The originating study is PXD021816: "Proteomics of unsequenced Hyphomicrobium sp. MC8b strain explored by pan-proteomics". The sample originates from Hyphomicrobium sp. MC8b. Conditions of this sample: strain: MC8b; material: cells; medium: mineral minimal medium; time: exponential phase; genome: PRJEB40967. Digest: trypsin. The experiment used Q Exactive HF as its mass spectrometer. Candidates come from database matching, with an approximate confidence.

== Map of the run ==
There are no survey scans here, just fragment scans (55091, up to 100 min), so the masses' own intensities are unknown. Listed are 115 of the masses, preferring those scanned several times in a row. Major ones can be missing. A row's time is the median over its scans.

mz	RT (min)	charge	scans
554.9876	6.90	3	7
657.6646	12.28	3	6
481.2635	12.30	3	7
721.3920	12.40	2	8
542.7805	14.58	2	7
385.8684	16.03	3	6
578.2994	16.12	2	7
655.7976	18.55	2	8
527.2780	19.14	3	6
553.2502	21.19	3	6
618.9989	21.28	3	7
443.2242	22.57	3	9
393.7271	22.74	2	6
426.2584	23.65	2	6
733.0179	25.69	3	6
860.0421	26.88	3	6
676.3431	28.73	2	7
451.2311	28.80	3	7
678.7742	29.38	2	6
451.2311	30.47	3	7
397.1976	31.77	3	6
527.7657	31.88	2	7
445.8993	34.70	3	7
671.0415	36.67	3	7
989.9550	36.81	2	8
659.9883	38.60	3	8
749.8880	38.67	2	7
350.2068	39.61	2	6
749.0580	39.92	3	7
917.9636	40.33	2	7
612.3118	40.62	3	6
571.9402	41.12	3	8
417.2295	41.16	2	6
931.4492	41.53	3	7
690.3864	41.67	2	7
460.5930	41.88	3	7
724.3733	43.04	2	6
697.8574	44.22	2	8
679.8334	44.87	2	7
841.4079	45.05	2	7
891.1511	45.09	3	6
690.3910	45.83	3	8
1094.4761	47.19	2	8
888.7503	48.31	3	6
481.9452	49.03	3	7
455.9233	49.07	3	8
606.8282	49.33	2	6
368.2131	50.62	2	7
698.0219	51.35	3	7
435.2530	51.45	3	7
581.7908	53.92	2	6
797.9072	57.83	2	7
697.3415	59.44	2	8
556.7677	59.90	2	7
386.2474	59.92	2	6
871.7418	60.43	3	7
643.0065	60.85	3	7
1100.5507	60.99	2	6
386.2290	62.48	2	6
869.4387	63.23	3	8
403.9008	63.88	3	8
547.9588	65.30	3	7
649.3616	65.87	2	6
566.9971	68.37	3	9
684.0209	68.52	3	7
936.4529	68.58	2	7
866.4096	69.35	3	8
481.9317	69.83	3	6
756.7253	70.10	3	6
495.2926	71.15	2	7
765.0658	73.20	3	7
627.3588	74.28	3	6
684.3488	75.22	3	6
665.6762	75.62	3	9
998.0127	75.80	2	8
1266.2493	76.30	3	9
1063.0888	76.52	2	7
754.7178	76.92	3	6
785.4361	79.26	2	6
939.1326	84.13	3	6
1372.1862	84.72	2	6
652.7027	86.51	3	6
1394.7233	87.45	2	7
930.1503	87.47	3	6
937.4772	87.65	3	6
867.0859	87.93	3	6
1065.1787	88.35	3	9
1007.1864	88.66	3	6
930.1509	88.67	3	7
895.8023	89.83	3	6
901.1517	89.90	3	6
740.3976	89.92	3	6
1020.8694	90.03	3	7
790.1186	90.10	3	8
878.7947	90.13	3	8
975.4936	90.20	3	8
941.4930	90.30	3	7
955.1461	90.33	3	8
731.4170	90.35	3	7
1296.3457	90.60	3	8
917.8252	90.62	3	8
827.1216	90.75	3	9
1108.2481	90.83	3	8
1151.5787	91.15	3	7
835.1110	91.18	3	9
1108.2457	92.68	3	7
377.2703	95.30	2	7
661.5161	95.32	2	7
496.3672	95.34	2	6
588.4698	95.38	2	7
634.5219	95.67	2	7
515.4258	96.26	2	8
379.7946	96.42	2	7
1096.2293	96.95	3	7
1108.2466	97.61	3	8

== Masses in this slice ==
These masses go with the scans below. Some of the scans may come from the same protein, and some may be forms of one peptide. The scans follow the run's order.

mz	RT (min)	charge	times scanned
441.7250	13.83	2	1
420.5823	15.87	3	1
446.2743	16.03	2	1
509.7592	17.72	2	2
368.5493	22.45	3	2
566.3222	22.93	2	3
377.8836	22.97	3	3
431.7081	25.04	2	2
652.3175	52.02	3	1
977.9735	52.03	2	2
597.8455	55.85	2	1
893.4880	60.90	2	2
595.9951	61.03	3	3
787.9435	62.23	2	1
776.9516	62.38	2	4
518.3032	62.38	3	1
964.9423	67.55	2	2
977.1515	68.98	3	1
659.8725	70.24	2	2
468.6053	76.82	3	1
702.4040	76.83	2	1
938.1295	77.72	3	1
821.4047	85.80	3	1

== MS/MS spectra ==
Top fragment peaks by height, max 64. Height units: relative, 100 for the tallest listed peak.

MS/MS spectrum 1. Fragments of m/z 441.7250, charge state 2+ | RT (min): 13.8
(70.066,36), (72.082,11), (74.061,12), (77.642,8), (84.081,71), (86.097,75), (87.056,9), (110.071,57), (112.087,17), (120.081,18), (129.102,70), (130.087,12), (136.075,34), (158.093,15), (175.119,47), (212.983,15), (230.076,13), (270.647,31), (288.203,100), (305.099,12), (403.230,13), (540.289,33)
Ions assigned: {"immonium L/I": 86.10, "a1": 87.06, "immonium H": 110.07, "immonium R-NH3": 112.09, "y1-NH3": 158.09, "y1": 175.12, "b2": 230.08, "y4^2": 270.65, "y2": 288.20, "y3": 403.23, "y4": 540.29}
Best match: NDIHDLR
Certainty: high

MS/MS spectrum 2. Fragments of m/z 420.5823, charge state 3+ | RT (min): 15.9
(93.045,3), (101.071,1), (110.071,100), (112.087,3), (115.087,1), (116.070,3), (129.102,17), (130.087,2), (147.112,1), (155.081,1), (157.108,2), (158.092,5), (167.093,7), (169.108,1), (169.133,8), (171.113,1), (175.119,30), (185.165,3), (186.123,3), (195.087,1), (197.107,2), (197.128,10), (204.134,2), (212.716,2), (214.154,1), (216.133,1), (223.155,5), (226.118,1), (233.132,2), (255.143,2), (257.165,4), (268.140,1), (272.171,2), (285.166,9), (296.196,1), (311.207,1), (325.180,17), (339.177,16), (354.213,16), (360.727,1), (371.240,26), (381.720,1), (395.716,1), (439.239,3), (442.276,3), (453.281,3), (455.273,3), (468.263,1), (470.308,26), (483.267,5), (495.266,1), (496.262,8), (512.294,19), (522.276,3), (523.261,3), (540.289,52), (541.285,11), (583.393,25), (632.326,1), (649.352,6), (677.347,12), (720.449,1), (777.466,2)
Ions assigned: {"immonium H": 110.07, "immonium R-NH3": 112.09, "y1-H2O": 157.11, "y1-NH3": 158.09, "internal GH-CO": 167.09, "internal VP-CO": 169.13, "y1": 175.12, "internal GH": 195.09, "internal VP": 197.13, "internal GAP": 226.12, "b5-H2O^2": 233.13, "b3-NH3": 268.14, "b3": 285.17, "internal VVP": 296.20, "b7^2": 339.18, "y6^2": 360.73, "a5": 455.27, "b5": 483.27, "a6": 512.29, "b6-H2O": 522.28, "b6-NH3": 523.26, "b6": 540.29, "y5": 583.39, "a7": 649.35, "b7": 677.35, "y6": 720.45, "y7": 777.47}
Best match: RGAPTGHVVPIR
Certainty: high

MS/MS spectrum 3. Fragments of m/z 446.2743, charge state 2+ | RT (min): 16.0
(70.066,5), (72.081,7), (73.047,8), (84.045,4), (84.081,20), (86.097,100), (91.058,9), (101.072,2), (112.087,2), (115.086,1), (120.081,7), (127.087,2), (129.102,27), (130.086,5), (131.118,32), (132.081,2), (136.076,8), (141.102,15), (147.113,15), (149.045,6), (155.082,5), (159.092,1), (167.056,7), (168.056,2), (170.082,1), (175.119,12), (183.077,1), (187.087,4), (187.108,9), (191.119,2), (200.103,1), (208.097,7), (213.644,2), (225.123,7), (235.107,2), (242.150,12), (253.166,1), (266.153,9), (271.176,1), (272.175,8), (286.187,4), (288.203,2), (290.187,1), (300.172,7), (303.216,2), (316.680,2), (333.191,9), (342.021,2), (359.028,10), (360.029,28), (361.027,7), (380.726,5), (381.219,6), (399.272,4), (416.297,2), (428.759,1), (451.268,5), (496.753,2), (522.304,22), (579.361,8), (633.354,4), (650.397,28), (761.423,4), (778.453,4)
Ions assigned: {"immonium Q-NH3": 84.05, "immonium K-NH3": 84.08, "immonium L/I": 86.10, "immonium Q": 101.07, "immonium R-NH3": 112.09, "y1-H2O": 129.10, "y1-NH3": 130.09, "immonium Y": 136.08, "y1": 147.11, "b2-NH3": 225.12, "b2": 242.15, "y2-NH3": 286.19, "y4^2": 290.19, "y2": 303.22, "y6-NH3^2": 381.22, "y3-NH3": 399.27, "y3": 416.30, "y4": 579.36, "y5": 650.40, "y6-NH3": 761.42, "y6": 778.45}
Best match: LQAYLRK
Certainty: very high

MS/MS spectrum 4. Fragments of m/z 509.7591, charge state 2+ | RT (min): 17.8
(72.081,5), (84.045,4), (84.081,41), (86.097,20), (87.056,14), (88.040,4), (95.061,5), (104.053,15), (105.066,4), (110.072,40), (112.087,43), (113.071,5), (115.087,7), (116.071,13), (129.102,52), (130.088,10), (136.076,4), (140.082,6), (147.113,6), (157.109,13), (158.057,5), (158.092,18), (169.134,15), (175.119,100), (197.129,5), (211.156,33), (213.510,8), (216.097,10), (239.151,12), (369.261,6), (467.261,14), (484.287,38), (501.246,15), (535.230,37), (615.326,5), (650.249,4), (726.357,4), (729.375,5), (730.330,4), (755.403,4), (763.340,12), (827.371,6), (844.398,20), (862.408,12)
Ions assigned: {"immonium V": 72.08, "immonium L/I": 86.10, "immonium N": 87.06, "immonium D": 88.04, "immonium M": 104.05, "immonium R-NH3": 112.09, "y1-H2O": 157.11, "y1-NH3": 158.09, "y1": 175.12, "b2-NH3": 239.15, "b3": 369.26, "b4-NH3": 467.26, "b4": 484.29, "prec-NH3^2": 501.25, "y4": 535.23, "b5": 615.33, "y5": 650.25, "b6": 729.38, "y6": 763.34, "b7-NH3": 827.37, "b7": 844.40, "y7": 862.41}
Best match: RVLDMNDR
Certainty: very high

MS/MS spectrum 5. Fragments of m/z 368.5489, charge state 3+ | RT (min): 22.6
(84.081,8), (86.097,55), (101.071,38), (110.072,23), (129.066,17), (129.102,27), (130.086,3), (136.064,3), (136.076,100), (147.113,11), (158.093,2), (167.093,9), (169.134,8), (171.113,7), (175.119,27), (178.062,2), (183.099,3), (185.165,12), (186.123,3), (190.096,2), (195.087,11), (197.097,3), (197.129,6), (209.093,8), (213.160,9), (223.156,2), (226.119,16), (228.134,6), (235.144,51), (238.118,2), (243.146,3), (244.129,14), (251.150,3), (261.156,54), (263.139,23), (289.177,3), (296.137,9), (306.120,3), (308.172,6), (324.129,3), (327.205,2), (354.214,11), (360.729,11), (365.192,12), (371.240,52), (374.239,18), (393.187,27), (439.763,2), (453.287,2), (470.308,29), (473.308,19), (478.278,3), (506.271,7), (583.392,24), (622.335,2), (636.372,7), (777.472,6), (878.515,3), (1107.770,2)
Against scan 2, this peptide measures about 156.10 Da lighter. Recurring here: that scan's y1, y5, y6^2 and y7. Shifted by that mass: that scan's b3 to 129.07 (b2 here).
Ions assigned: {"immonium L/I": 86.10, "a2": 101.07, "immonium H": 110.07, "b2": 129.07, "y1-NH3": 158.09, "y1": 175.12, "b3": 226.12, "internal TGH": 296.14, "y6^2": 360.73, "internal PTGH": 393.19, "y8^2": 439.76, "y5": 583.39, "y7": 777.47, "y8": 878.52}
Best match: GAPTGHVVPIR
Certainty: very high

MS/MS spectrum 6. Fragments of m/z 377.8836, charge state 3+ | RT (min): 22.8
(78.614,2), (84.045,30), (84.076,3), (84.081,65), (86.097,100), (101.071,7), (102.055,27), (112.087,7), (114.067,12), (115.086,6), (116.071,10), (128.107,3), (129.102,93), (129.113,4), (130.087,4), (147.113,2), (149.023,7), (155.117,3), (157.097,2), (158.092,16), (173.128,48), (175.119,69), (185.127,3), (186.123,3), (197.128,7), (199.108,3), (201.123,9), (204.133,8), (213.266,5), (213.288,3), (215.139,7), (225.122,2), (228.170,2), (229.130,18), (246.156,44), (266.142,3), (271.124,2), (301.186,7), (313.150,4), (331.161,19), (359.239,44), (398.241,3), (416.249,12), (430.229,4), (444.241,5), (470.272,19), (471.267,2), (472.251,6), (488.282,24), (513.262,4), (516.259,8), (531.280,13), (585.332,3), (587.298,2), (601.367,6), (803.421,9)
Ions assigned: {"immonium E-H2O": 84.05, "immonium K-NH3": 84.08, "immonium L/I": 86.10, "immonium E": 102.06, "immonium R-NH3": 112.09, "immonium R": 129.11, "y1-NH3": 158.09, "y1": 175.12, "internal IA": 185.13, "internal VK": 228.17, "y2-NH3": 229.13, "y2": 246.16, "b5^2": 266.14, "y5^2": 301.19, "y3": 359.24, "b4-H2O": 398.24, "b4": 416.25, "internal VKTD": 444.24, "y4-H2O": 470.27, "y4": 488.28, "b5-H2O": 513.26, "b5": 531.28, "y5": 601.37}
Best match: SVKTDIEIAR
Certainty: very high

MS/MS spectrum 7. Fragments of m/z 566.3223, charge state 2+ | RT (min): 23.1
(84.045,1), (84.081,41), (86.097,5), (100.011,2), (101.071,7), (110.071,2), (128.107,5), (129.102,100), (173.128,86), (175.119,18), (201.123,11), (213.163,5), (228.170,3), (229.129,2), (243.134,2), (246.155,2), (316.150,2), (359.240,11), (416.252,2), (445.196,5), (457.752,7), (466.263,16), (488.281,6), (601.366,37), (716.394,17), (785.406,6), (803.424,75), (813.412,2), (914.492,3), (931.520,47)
The same neutral mass as scan 6, at another charge and at about the same time. Recurring here: that scan's b4, y1, y2, y3, y4 and y5.
Ions assigned: {"immonium E-H2O": 84.05, "immonium K-NH3": 84.08, "immonium L/I": 86.10, "y1": 175.12, "y2-NH3": 229.13, "y2": 246.16, "y3": 359.24, "b4": 416.25, "y4": 488.28, "y5": 601.37, "y6": 716.39}
Best match: SVKTDIEIAR
Certainty: very high

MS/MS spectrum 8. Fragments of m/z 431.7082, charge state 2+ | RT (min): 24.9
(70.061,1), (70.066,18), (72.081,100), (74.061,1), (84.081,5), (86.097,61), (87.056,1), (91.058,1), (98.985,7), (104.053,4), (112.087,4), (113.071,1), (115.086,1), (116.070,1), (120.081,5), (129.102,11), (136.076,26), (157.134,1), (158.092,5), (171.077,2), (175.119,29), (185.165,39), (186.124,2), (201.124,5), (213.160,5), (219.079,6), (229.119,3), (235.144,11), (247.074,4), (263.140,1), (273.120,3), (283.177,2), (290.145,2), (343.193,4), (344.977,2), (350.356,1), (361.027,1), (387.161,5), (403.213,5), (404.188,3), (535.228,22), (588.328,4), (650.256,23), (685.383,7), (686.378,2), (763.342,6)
Compared with scan 4, this peptide measures about 156.10 Da lighter. The peaks in common include scan 4's y1, y4, y5 and y6. Shifted by that mass: scan 4's b3 to 213.16 (b2 here).
Ions assigned: {"immonium V": 72.08, "immonium L/I": 86.10, "immonium N": 87.06, "immonium M": 104.05, "immonium R-NH3": 112.09, "y1-NH3": 158.09, "y1": 175.12, "a2": 185.17, "internal LD-CO": 201.12, "b2": 213.16, "internal DM-CO": 219.08, "internal LD": 229.12, "internal DM": 247.07, "y2-NH3": 273.12, "y2": 290.15, "y3-NH3": 387.16, "y3": 404.19, "y4": 535.23, "y5": 650.26, "y6": 763.34}
Best match: VLDMNDR
Certainty: very high

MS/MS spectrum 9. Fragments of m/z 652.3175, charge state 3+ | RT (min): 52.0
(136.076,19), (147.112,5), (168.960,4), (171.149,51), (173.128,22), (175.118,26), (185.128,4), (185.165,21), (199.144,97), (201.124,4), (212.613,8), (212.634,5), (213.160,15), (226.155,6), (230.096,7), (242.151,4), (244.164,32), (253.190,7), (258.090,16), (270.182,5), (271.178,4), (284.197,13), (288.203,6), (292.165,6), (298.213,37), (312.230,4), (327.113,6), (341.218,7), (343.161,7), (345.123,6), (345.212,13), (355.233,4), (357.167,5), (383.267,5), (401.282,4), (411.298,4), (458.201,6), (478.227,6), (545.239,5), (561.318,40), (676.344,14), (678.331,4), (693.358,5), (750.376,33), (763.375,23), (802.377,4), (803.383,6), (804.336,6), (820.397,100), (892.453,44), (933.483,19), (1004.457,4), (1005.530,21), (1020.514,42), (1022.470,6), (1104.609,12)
Ions assigned: {"immonium Y": 136.08, "y1": 175.12, "y2-NH3": 271.18, "y2": 288.20, "b2": 292.17, "internal PC[Carbamidomethyl]S-H2O": 327.11, "internal PC[Carbamidomethyl]S": 345.12, "y3": 401.28, "b4": 478.23, "y4": 561.32, "y5": 676.34, "y6": 763.38, "b7-H2O": 804.34, "y7": 820.40, "y9": 1020.51}
Best match: YKGEPC[Carbamidomethyl]SLTVGSDC[Carbamidomethyl]IIR
Certainty: very high
Probable co-eluting peptide: VVVIAAGGGSFTPK [z=2] - y1 147.11, b2 199.14, y2 244.16, b3 298.21, y3 345.21, b4 411.30, y7 693.36, y8 750.38, y10 892.45, y11 1005.53, y12 1104.61

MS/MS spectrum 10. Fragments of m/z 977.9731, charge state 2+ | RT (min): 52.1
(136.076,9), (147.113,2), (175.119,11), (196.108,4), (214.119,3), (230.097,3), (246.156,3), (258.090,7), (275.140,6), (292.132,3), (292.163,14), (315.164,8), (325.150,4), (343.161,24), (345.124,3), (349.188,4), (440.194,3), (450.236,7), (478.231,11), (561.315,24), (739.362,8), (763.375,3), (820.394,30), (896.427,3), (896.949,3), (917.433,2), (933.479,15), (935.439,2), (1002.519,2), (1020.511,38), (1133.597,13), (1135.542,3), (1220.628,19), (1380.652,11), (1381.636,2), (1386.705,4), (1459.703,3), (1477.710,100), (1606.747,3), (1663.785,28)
The same neutral mass as scan 9, at another charge and at about the same time. Shared peaks include scan 9's b2, b4, y1, y4, y6, y7 and y9.
Ions assigned: {"immonium Y": 136.08, "y1": 175.12, "internal PC[Carbamidomethyl]-CO": 230.10, "internal PC[Carbamidomethyl]": 258.09, "b2-NH3": 275.14, "b2": 292.16, "internal KGE": 315.16, "internal PC[Carbamidomethyl]S": 345.12, "b3": 349.19, "a4": 450.24, "b4": 478.23, "y4": 561.32, "y13^2": 739.36, "y6": 763.38, "y7": 820.39, "y16^2": 896.43, "b8-H2O": 917.43, "b8": 935.44, "y9-H2O": 1002.52, "y9": 1020.51, "y10": 1133.60, "b10": 1135.54, "y11": 1220.63, "y12": 1380.65, "y13-H2O": 1459.70, "y13": 1477.71, "y14": 1606.75, "y15": 1663.79}
Best match: YKGEPC[Carbamidomethyl]SLTVGSDC[Carbamidomethyl]IIR
Certainty: very high

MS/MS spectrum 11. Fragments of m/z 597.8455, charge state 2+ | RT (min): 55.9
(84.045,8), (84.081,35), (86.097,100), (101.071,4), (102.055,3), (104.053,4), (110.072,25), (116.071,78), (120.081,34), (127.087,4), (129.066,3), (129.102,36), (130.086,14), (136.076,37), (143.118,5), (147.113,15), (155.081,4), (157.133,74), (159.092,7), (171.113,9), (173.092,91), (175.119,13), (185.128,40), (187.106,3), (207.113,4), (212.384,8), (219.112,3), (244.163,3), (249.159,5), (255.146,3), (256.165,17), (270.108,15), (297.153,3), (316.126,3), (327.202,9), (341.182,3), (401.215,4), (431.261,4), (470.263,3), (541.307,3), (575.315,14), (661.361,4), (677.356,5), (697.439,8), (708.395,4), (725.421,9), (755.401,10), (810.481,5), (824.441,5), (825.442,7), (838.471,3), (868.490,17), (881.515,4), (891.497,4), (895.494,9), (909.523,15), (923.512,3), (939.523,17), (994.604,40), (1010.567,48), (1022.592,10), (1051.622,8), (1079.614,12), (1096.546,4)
Ions assigned: {"immonium E-H2O": 84.05, "immonium L/I": 86.10, "immonium E": 102.06, "y1": 116.07, "internal LG-CO": 143.12, "y2-H2O": 155.08, "a2": 157.13, "internal LG": 171.11, "y2": 173.09, "b2": 185.13, "b3": 256.17, "b4": 327.20, "y5": 470.26, "a7": 697.44, "b7-NH3": 708.40, "b7": 725.42, "y7": 755.40, "y8": 868.49, "a9": 881.52, "b9-H2O": 891.50, "b9": 909.52, "y9": 939.52, "a10": 994.60, "y10": 1010.57, "b10": 1022.59, "a11": 1051.62, "b11": 1079.61}
Best match: AIAALREPSLGP
Certainty: very high

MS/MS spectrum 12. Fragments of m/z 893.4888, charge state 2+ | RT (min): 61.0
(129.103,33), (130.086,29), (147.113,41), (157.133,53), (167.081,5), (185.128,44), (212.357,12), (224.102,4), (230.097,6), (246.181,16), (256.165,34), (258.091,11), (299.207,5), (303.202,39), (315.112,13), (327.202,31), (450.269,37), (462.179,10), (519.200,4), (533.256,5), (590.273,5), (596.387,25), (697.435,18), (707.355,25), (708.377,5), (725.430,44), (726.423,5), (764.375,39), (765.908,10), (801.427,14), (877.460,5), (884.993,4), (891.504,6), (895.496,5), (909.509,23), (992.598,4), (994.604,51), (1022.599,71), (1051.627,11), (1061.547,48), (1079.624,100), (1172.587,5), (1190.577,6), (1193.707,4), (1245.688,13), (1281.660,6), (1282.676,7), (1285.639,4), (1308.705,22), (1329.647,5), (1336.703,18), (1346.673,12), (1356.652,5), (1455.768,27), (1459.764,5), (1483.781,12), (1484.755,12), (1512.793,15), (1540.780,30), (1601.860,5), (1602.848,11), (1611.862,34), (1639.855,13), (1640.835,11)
Relative to scan 11, the neutral mass is about 591.29 Da heavier. Recurring here: scan 11's b2, b3, b4, b7, b9, b10 and b11. Moved by the same mass: that scan's y1 to 707.36 (y6 here), y2 to 764.38 (y7 here), y5 to 1061.55 (y10 here), y8 to 1459.76 (y13 here).
Ions assigned: {"y1-H2O": 129.10, "y1-NH3": 130.09, "y1": 147.11, "a2": 157.13, "b2": 185.13, "internal PC[Carbamidomethyl]-CO": 230.10, "y2": 246.18, "b3": 256.17, "internal PC[Carbamidomethyl]": 258.09, "a4": 299.21, "y3": 303.20, "internal GPC[Carbamidomethyl]": 315.11, "b4": 327.20, "y4": 450.27, "internal GPC[Carbamidomethyl]F": 462.18, "b6": 596.39, "a7": 697.44, "y6": 707.36, "b7": 725.43, "y7": 764.38, "y14^2": 765.91, "y15^2": 801.43, "y8": 877.46, "b9-H2O": 891.50, "b9": 909.51, "a10": 994.60, "b10": 1022.60, "a11": 1051.63, "y10": 1061.55, "b11": 1079.62, "y11": 1190.58, "a13": 1308.71, "b13": 1336.70, "a14": 1455.77, "y13": 1459.76, "b14": 1483.78, "y14-H2O": 1512.79, "b15": 1540.78, "a16": 1611.86, "b16": 1639.86}
Best match: AIAALREPSLGPC[Carbamidomethyl]FGVK
Certainty: very high

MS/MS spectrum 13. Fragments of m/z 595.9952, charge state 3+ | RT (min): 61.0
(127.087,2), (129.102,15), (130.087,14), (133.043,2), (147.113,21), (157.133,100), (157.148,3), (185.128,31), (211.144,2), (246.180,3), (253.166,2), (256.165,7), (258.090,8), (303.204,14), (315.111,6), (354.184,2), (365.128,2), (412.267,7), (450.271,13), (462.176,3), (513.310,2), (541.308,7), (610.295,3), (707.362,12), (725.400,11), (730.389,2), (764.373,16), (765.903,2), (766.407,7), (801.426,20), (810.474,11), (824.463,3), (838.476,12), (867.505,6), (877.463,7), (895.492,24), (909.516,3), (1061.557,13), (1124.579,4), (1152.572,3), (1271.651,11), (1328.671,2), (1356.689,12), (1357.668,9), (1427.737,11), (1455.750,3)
The same neutral mass as scan 12, at another charge and at about the same time. The peaks in common include that scan's y3, y4, y6, y7, y8, y10, y14^2 and y15^2.
Ions assigned: {"y1-H2O": 129.10, "y1-NH3": 130.09, "immonium C(cam)": 133.04, "y1": 147.11, "a2": 157.13, "b2": 185.13, "y2": 246.18, "b3": 256.17, "internal PC[Carbamidomethyl]": 258.09, "y3": 303.20, "internal GPC[Carbamidomethyl]": 315.11, "y6^2": 354.18, "internal C[Carbamidomethyl]FG": 365.13, "internal AALR": 412.27, "y4": 450.27, "y5": 610.30, "y6": 707.36, "y13^2": 730.39, "y7": 764.37, "y14^2": 765.90, "y15^2": 801.43, "y8": 877.46, "b9": 909.52, "y10": 1061.56, "y12-H2O": 1328.67}
Best match: AIAALREPSLGPC[Carbamidomethyl]FGVK
Certainty: very high

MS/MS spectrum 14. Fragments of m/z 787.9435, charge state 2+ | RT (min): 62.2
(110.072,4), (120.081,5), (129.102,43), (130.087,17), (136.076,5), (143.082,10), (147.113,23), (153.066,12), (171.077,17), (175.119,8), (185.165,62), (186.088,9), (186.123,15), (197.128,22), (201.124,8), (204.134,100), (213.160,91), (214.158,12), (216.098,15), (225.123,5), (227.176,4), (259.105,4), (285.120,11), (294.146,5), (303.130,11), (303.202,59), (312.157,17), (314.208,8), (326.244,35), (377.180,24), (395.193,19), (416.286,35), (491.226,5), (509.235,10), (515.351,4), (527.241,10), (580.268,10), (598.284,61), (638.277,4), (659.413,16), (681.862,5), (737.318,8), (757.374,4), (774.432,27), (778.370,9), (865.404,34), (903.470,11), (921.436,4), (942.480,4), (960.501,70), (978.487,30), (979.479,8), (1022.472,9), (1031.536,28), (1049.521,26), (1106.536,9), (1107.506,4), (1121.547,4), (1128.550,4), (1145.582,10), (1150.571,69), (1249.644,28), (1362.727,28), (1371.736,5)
Ions assigned: {"y1-H2O": 129.10, "y1-NH3": 130.09, "y1": 147.11, "a2": 185.17, "y2-H2O": 186.12, "internal VT": 201.12, "y2": 204.13, "b2": 213.16, "internal IL": 227.18, "internal LVT": 314.21, "b3": 326.24, "y6": 580.27, "y14^2": 681.86, "y8": 778.37, "y9": 865.40, "y10": 978.49, "y11": 1049.52, "y12": 1150.57, "y13": 1249.64, "y14": 1362.73}
Best match: VILVTAISPTPAGEGK and a sodium ion in place of a proton (+21.982 Da), position not fixed by the fragments
Certainty: high

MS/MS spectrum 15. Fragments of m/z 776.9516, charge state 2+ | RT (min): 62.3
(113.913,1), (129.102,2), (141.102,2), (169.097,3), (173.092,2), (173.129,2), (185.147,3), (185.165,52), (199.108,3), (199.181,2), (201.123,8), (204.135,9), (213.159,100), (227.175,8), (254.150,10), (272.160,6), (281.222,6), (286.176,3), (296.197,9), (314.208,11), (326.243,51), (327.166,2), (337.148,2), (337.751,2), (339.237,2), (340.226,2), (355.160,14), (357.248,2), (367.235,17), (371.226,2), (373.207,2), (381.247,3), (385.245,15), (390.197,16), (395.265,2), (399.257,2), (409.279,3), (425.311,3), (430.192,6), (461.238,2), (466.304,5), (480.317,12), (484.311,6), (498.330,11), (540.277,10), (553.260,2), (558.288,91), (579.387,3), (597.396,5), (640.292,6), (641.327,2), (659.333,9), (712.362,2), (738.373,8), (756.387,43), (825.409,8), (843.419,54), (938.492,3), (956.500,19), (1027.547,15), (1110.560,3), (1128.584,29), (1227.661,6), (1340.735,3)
Compared with scan 14, the neutral mass is about 21.98 Da lighter. The peaks in common include scan 14's b2, b3 and y2. Moved by the same mass: scan 14's y6 to 558.29, y8 to 756.39, y9 to 843.42, y10 to 956.50, y11 to 1027.55.
Ions assigned: {"y1-H2O": 129.10, "internal PA-CO": 141.10, "internal PA": 169.10, "internal TA": 173.09, "internal VT-CO": 173.13, "a2": 185.17, "internal PT": 199.11, "internal IL-CO": 199.18, "internal VT": 201.12, "y2": 204.14, "b2": 213.16, "internal IL": 227.18, "internal VTA-H2O": 254.15, "internal VTA": 272.16, "internal TAI": 286.18, "internal LVT-H2O": 296.20, "internal LVT": 314.21, "b3": 326.24, "internal TPAG": 327.17, "internal PAGE": 355.16, "internal TAIS": 373.21, "internal LVTA": 385.25, "y4": 390.20, "b4": 425.31, "y5": 461.24, "y6-H2O": 540.28, "internal PTPAGE": 553.26, "y6": 558.29, "b6-H2O": 579.39, "b6": 597.40, "y7-H2O": 641.33, "y7": 659.33, "y8-H2O": 738.37, "y8": 756.39, "y9-H2O": 825.41, "y9": 843.42, "y10-H2O": 938.49, "y10": 956.50, "y11": 1027.55, "y12": 1128.58, "y13": 1227.66, "y14": 1340.74}
Best match: VILVTAISPTPAGEGK
Certainty: very high

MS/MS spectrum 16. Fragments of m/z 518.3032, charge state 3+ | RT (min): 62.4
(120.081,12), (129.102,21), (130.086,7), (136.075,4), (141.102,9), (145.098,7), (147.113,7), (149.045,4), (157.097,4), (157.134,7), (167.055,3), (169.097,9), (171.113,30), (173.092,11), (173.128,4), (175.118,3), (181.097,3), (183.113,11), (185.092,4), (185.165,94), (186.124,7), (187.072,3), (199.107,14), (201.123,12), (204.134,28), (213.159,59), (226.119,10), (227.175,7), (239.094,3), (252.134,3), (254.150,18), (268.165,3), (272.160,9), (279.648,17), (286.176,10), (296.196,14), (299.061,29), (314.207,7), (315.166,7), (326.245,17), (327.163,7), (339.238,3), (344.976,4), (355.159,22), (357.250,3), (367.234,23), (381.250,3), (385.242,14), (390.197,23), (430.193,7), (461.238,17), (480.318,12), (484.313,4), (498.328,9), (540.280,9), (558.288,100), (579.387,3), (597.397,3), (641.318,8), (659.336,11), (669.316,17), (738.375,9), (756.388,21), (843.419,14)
Same neutral mass as scan 15, at another charge and at about the same time. The peaks in common include scan 15's b6, y2, y4, y5, y6, y7, y8 and y9.
Ions assigned: {"y1-H2O": 129.10, "y1-NH3": 130.09, "internal PA-CO": 141.10, "internal TA-CO": 145.10, "y1": 147.11, "internal SP-CO": 157.10, "internal PA": 169.10, "internal PT-CO": 171.11, "internal TA": 173.09, "internal VT-CO": 173.13, "internal PT-H2O": 181.10, "internal VT-H2O": 183.11, "internal SP": 185.09, "a2": 185.17, "y2-H2O": 186.12, "internal GE": 187.07, "internal PT": 199.11, "internal VT": 201.12, "y2": 204.13, "b2": 213.16, "internal PAG": 226.12, "internal IL": 227.18, "internal VTA-H2O": 254.15, "internal TAI-H2O": 268.17, "internal VTA": 272.16, "y6^2": 279.65, "internal TAI": 286.18, "internal LVT-H2O": 296.20, "internal LVT": 314.21, "y3-H2O": 315.17, "b3": 326.25, "internal PAGE": 355.16, "internal LVTA": 385.24, "y4": 390.20, "y5": 461.24, "y6-H2O": 540.28, "y6": 558.29, "b6-H2O": 579.39, "b6": 597.40, "y7": 659.34, "y8-H2O": 738.38, "y8": 756.39, "y9": 843.42}
Best match: VILVTAISPTPAGEGK
Certainty: very high

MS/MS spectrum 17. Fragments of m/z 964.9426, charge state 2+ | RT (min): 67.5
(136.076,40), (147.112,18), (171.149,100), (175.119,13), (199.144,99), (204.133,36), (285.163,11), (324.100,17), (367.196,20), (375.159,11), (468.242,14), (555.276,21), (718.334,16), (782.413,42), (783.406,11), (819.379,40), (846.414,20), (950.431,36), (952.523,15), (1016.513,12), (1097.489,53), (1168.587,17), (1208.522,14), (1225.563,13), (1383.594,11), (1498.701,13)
Ions assigned: none
Best match: no reliable match

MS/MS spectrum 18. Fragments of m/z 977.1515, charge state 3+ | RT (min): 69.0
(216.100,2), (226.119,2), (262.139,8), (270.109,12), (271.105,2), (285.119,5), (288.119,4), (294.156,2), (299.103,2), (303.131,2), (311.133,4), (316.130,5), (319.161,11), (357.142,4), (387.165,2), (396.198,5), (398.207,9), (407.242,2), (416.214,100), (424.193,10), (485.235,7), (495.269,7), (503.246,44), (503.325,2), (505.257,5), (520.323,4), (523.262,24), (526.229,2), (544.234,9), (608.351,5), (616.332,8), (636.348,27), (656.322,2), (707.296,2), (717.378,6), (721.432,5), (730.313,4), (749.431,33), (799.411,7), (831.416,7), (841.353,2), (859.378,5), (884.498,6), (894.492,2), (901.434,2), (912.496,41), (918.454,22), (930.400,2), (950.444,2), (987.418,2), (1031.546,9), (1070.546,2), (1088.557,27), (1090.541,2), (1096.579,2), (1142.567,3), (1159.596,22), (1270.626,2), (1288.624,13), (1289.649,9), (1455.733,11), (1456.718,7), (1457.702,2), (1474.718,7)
Ions assigned: none
Best match: no peptide assigned

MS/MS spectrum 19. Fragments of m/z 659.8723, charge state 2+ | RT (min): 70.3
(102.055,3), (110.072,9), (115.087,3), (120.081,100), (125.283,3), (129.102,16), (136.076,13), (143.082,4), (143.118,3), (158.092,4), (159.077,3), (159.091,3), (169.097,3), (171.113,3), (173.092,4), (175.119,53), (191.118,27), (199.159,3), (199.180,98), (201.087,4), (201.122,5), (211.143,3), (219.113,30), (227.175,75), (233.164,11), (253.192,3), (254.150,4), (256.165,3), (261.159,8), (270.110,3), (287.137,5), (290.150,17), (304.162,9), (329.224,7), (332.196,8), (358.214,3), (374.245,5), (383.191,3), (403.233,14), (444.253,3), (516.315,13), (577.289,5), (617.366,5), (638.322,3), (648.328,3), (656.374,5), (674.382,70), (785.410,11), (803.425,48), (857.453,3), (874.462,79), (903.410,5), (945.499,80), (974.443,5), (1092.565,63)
Ions assigned: {"immonium E": 102.06, "internal AA-CO": 115.09, "immonium F": 120.08, "internal AA": 143.08, "y1-NH3": 158.09, "internal GT": 159.08, "internal AE-CO": 173.09, "y1": 175.12, "internal FA-CO": 191.12, "a2": 199.18, "internal AE": 201.09, "internal FA": 219.11, "b2": 227.18, "internal LF-CO": 233.16, "internal LF": 261.16, "y2-NH3": 287.14, "internal FAA": 290.15, "y2": 304.16, "internal LFA": 332.20, "b3": 374.25, "y3": 403.23, "b5": 516.32, "y5": 617.37, "y6-H2O": 656.37, "y6": 674.38, "b8-H2O": 785.41, "b8": 803.43, "y8": 874.46, "y9": 945.50, "y10": 1092.57}
Best match: LLFAAEGTLVER
Certainty: very high

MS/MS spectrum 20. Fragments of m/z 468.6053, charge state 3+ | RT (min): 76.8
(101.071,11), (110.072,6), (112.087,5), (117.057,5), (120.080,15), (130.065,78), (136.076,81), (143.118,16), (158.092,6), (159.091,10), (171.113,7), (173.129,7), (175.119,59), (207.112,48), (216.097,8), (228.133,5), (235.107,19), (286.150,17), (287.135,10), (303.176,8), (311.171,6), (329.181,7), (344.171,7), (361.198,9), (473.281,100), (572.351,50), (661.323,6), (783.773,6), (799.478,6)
Ions assigned: {"immonium Q": 101.07, "immonium R-NH3": 112.09, "immonium Y": 136.08, "internal GL-CO": 143.12, "y1-NH3": 158.09, "internal GL": 171.11, "y1": 175.12, "a2": 207.11, "internal LN": 228.13, "b2": 235.11, "y2-NH3": 286.15, "y2": 303.18, "y4": 473.28, "y5": 572.35, "y7": 799.48}
Best match: AYLSGLNIVGLQR
Certainty: very high

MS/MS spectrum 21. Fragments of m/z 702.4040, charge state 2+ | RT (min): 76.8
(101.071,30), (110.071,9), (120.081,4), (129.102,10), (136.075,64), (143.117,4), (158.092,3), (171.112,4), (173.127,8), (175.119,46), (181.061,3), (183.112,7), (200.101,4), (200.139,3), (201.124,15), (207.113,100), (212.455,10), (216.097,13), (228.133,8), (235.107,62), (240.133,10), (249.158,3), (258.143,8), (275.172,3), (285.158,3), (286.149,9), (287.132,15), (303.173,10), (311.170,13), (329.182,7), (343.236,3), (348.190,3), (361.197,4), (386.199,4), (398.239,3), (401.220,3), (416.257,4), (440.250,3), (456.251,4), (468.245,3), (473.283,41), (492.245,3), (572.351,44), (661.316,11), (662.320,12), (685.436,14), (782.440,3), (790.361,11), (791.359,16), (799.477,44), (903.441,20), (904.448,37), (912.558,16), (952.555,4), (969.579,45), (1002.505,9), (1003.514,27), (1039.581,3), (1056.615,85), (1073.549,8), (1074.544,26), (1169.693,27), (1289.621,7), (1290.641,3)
Same neutral mass as scan 20, at another charge and at about the same time. The peaks in common include scan 20's b2, y1, y2, y4, y5 and y7.
Ions assigned: {"immonium Q": 101.07, "immonium Y": 136.08, "internal GL-CO": 143.12, "y1-NH3": 158.09, "internal GL": 171.11, "internal LS-CO": 173.13, "y1": 175.12, "internal LS-H2O": 183.11, "internal LN-CO": 200.14, "internal LS": 201.12, "a2": 207.11, "internal LN": 228.13, "b2": 235.11, "internal LSG-H2O": 240.13, "internal LSG": 258.14, "internal GLN": 285.16, "y2-NH3": 286.15, "y2": 303.17, "b3": 348.19, "internal GLNI": 398.24, "y3": 416.26, "y4-NH3": 456.25, "y4": 473.28, "b5": 492.25, "y5": 572.35, "y6": 685.44, "y7-NH3": 782.44, "y7": 799.48, "y8": 912.56, "y9-NH3": 952.56, "y9": 969.58, "y10-NH3": 1039.58, "y10": 1056.62, "y11": 1169.69}
Best match: AYLSGLNIVGLQR
Certainty: very high

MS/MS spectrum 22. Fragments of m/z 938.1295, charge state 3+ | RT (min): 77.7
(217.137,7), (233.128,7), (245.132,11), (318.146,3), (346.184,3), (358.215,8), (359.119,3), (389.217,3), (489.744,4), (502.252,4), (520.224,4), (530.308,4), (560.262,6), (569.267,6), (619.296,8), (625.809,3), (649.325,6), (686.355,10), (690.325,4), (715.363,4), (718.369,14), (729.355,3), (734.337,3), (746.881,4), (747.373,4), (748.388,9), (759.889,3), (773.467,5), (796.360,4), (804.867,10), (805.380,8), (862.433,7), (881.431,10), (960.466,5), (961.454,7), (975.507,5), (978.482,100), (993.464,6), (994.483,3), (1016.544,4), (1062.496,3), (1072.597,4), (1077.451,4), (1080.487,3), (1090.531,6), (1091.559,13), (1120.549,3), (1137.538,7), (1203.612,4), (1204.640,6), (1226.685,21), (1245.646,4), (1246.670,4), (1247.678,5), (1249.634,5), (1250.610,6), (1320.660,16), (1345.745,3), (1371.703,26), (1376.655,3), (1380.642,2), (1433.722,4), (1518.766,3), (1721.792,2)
Ions assigned: {"internal PYG": 318.15, "y3": 346.18, "internal END": 359.12, "y9^2": 489.74, "b5": 502.25, "internal PYGMA": 520.22, "y5": 530.31, "b12-H2O^2": 560.26, "b12^2": 569.27, "b13^2": 625.81, "b6": 649.33, "b14^2": 690.33, "y7": 718.37, "b7": 748.39, "b16-NH3^2": 796.36, "b16^2": 804.87, "b9": 862.43, "y8": 881.43, "y9-NH3": 961.45, "y9": 978.48, "b10": 993.46, "b11-H2O": 1062.50, "y10": 1091.56, "b12": 1137.54, "y11": 1204.64, "b13": 1250.61, "y13": 1433.72, "b17": 1721.79}
Best match: VGHHAFVGGMSGLENDLIPYGMALGNR
Certainty: very high

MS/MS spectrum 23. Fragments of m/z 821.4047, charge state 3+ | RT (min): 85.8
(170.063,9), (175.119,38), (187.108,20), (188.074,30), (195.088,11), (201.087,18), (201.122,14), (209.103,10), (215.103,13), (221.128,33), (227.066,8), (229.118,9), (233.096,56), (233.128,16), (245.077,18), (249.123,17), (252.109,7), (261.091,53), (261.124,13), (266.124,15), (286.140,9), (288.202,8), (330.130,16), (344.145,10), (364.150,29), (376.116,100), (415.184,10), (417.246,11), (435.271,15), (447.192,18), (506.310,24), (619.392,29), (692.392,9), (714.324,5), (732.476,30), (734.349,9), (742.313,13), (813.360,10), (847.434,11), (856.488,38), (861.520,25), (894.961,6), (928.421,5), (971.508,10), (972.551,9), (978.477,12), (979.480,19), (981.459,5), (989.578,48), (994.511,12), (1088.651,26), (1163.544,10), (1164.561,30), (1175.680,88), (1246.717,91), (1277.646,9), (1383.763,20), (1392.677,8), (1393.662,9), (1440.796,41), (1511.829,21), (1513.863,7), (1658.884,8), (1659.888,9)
Ions assigned: {"y1": 175.12, "internal SV": 187.11, "internal GH": 195.09, "internal AE": 201.09, "internal HA": 209.10, "internal DV": 215.10, "internal ED-H2O": 227.07, "a2": 233.10, "internal ED": 245.08, "b2": 261.09, "internal AGH": 266.12, "internal DVA": 286.14, "y2": 288.20, "internal AEE": 330.13, "internal EDV": 344.15, "b3": 376.12, "internal EDVA": 415.18, "y3": 435.27, "y4": 506.31, "y5": 619.39, "y12^2": 692.39, "y6": 732.48, "y7": 861.52, "y8-NH3": 972.55, "y8": 989.58, "y18^2": 994.51, "y9": 1088.65, "y10": 1175.68, "y11": 1246.72, "y12": 1383.76, "y13": 1440.80, "y14": 1511.83, "y15": 1658.88, "y15 13C": 1659.89}
Best match: MEDVAEEFAGHASVQEILAFIR
Certainty: very high

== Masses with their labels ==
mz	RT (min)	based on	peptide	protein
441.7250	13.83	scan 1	NDIHDLR	lpxA
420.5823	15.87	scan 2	RGAPTGHVVPIR	a variant or close relative of fhs
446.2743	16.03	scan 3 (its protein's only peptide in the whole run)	LQAYLRK	DUF3126 domain-containing protein (N0B2T0) (rests on one peptide)
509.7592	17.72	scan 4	RVLDMNDR	fhs
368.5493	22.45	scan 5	GAPTGHVVPIR	a variant or close relative of fhs
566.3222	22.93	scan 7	SVKTDIEIAR	a variant or close relative of fhs
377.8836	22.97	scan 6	SVKTDIEIAR	a variant or close relative of fhs
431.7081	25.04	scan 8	VLDMNDR	fhs
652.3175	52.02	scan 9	YKGEPC[Carbamidomethyl]SLTVGSDC[Carbamidomethyl]IIR	lpxA
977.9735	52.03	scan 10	YKGEPC[Carbamidomethyl]SLTVGSDC[Carbamidomethyl]IIR	lpxA
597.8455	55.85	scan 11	AIAALREPSLGP	fhs
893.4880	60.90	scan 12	AIAALREPSLGPC[Carbamidomethyl]FGVK	fhs
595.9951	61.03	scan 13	AIAALREPSLGPC[Carbamidomethyl]FGVK	fhs
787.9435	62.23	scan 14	VILVTAISPTPAGEGK with a sodium ion in place of a proton (+21.982 Da); the site is not settled	a variant or close relative of fhs
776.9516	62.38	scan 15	VILVTAISPTPAGEGK	a variant or close relative of fhs
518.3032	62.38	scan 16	VILVTAISPTPAGEGK	a variant or close relative of fhs
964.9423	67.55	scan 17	unknown	-
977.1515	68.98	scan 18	unknown	-
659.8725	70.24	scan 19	LLFAAEGTLVER	lpxA
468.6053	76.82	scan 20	AYLSGLNIVGLQR	lpxA
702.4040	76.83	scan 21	AYLSGLNIVGLQR	lpxA
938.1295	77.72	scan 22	VGHHAFVGGMSGLENDLIPYGMALGNR	lpxA
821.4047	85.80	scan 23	MEDVAEEFAGHASVQEILAFIR	lpxA

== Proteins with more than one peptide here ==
- Scans 1, 9, 10, 19, 20, 21, 22 and 23: 6 peptides of Acyl-[acyl-carrier-protein]--UDP-N-acetylglucosamine O-acyltransferase (lpxA, A0A1I7NFX6, Hyphomicrobium facile). These scans cover residues 75-91, 163-202, 208-214 and 219-252 of its 268 residues.
- Scans 2, 4, 5, 6, 7, 8, 11, 12, 13, 14, 15 and 16: 8 peptides of Formate--tetrahydrofolate ligase (fhs, A0A1I7NRS2, Hyphomicrobium facile) or of its close relatives.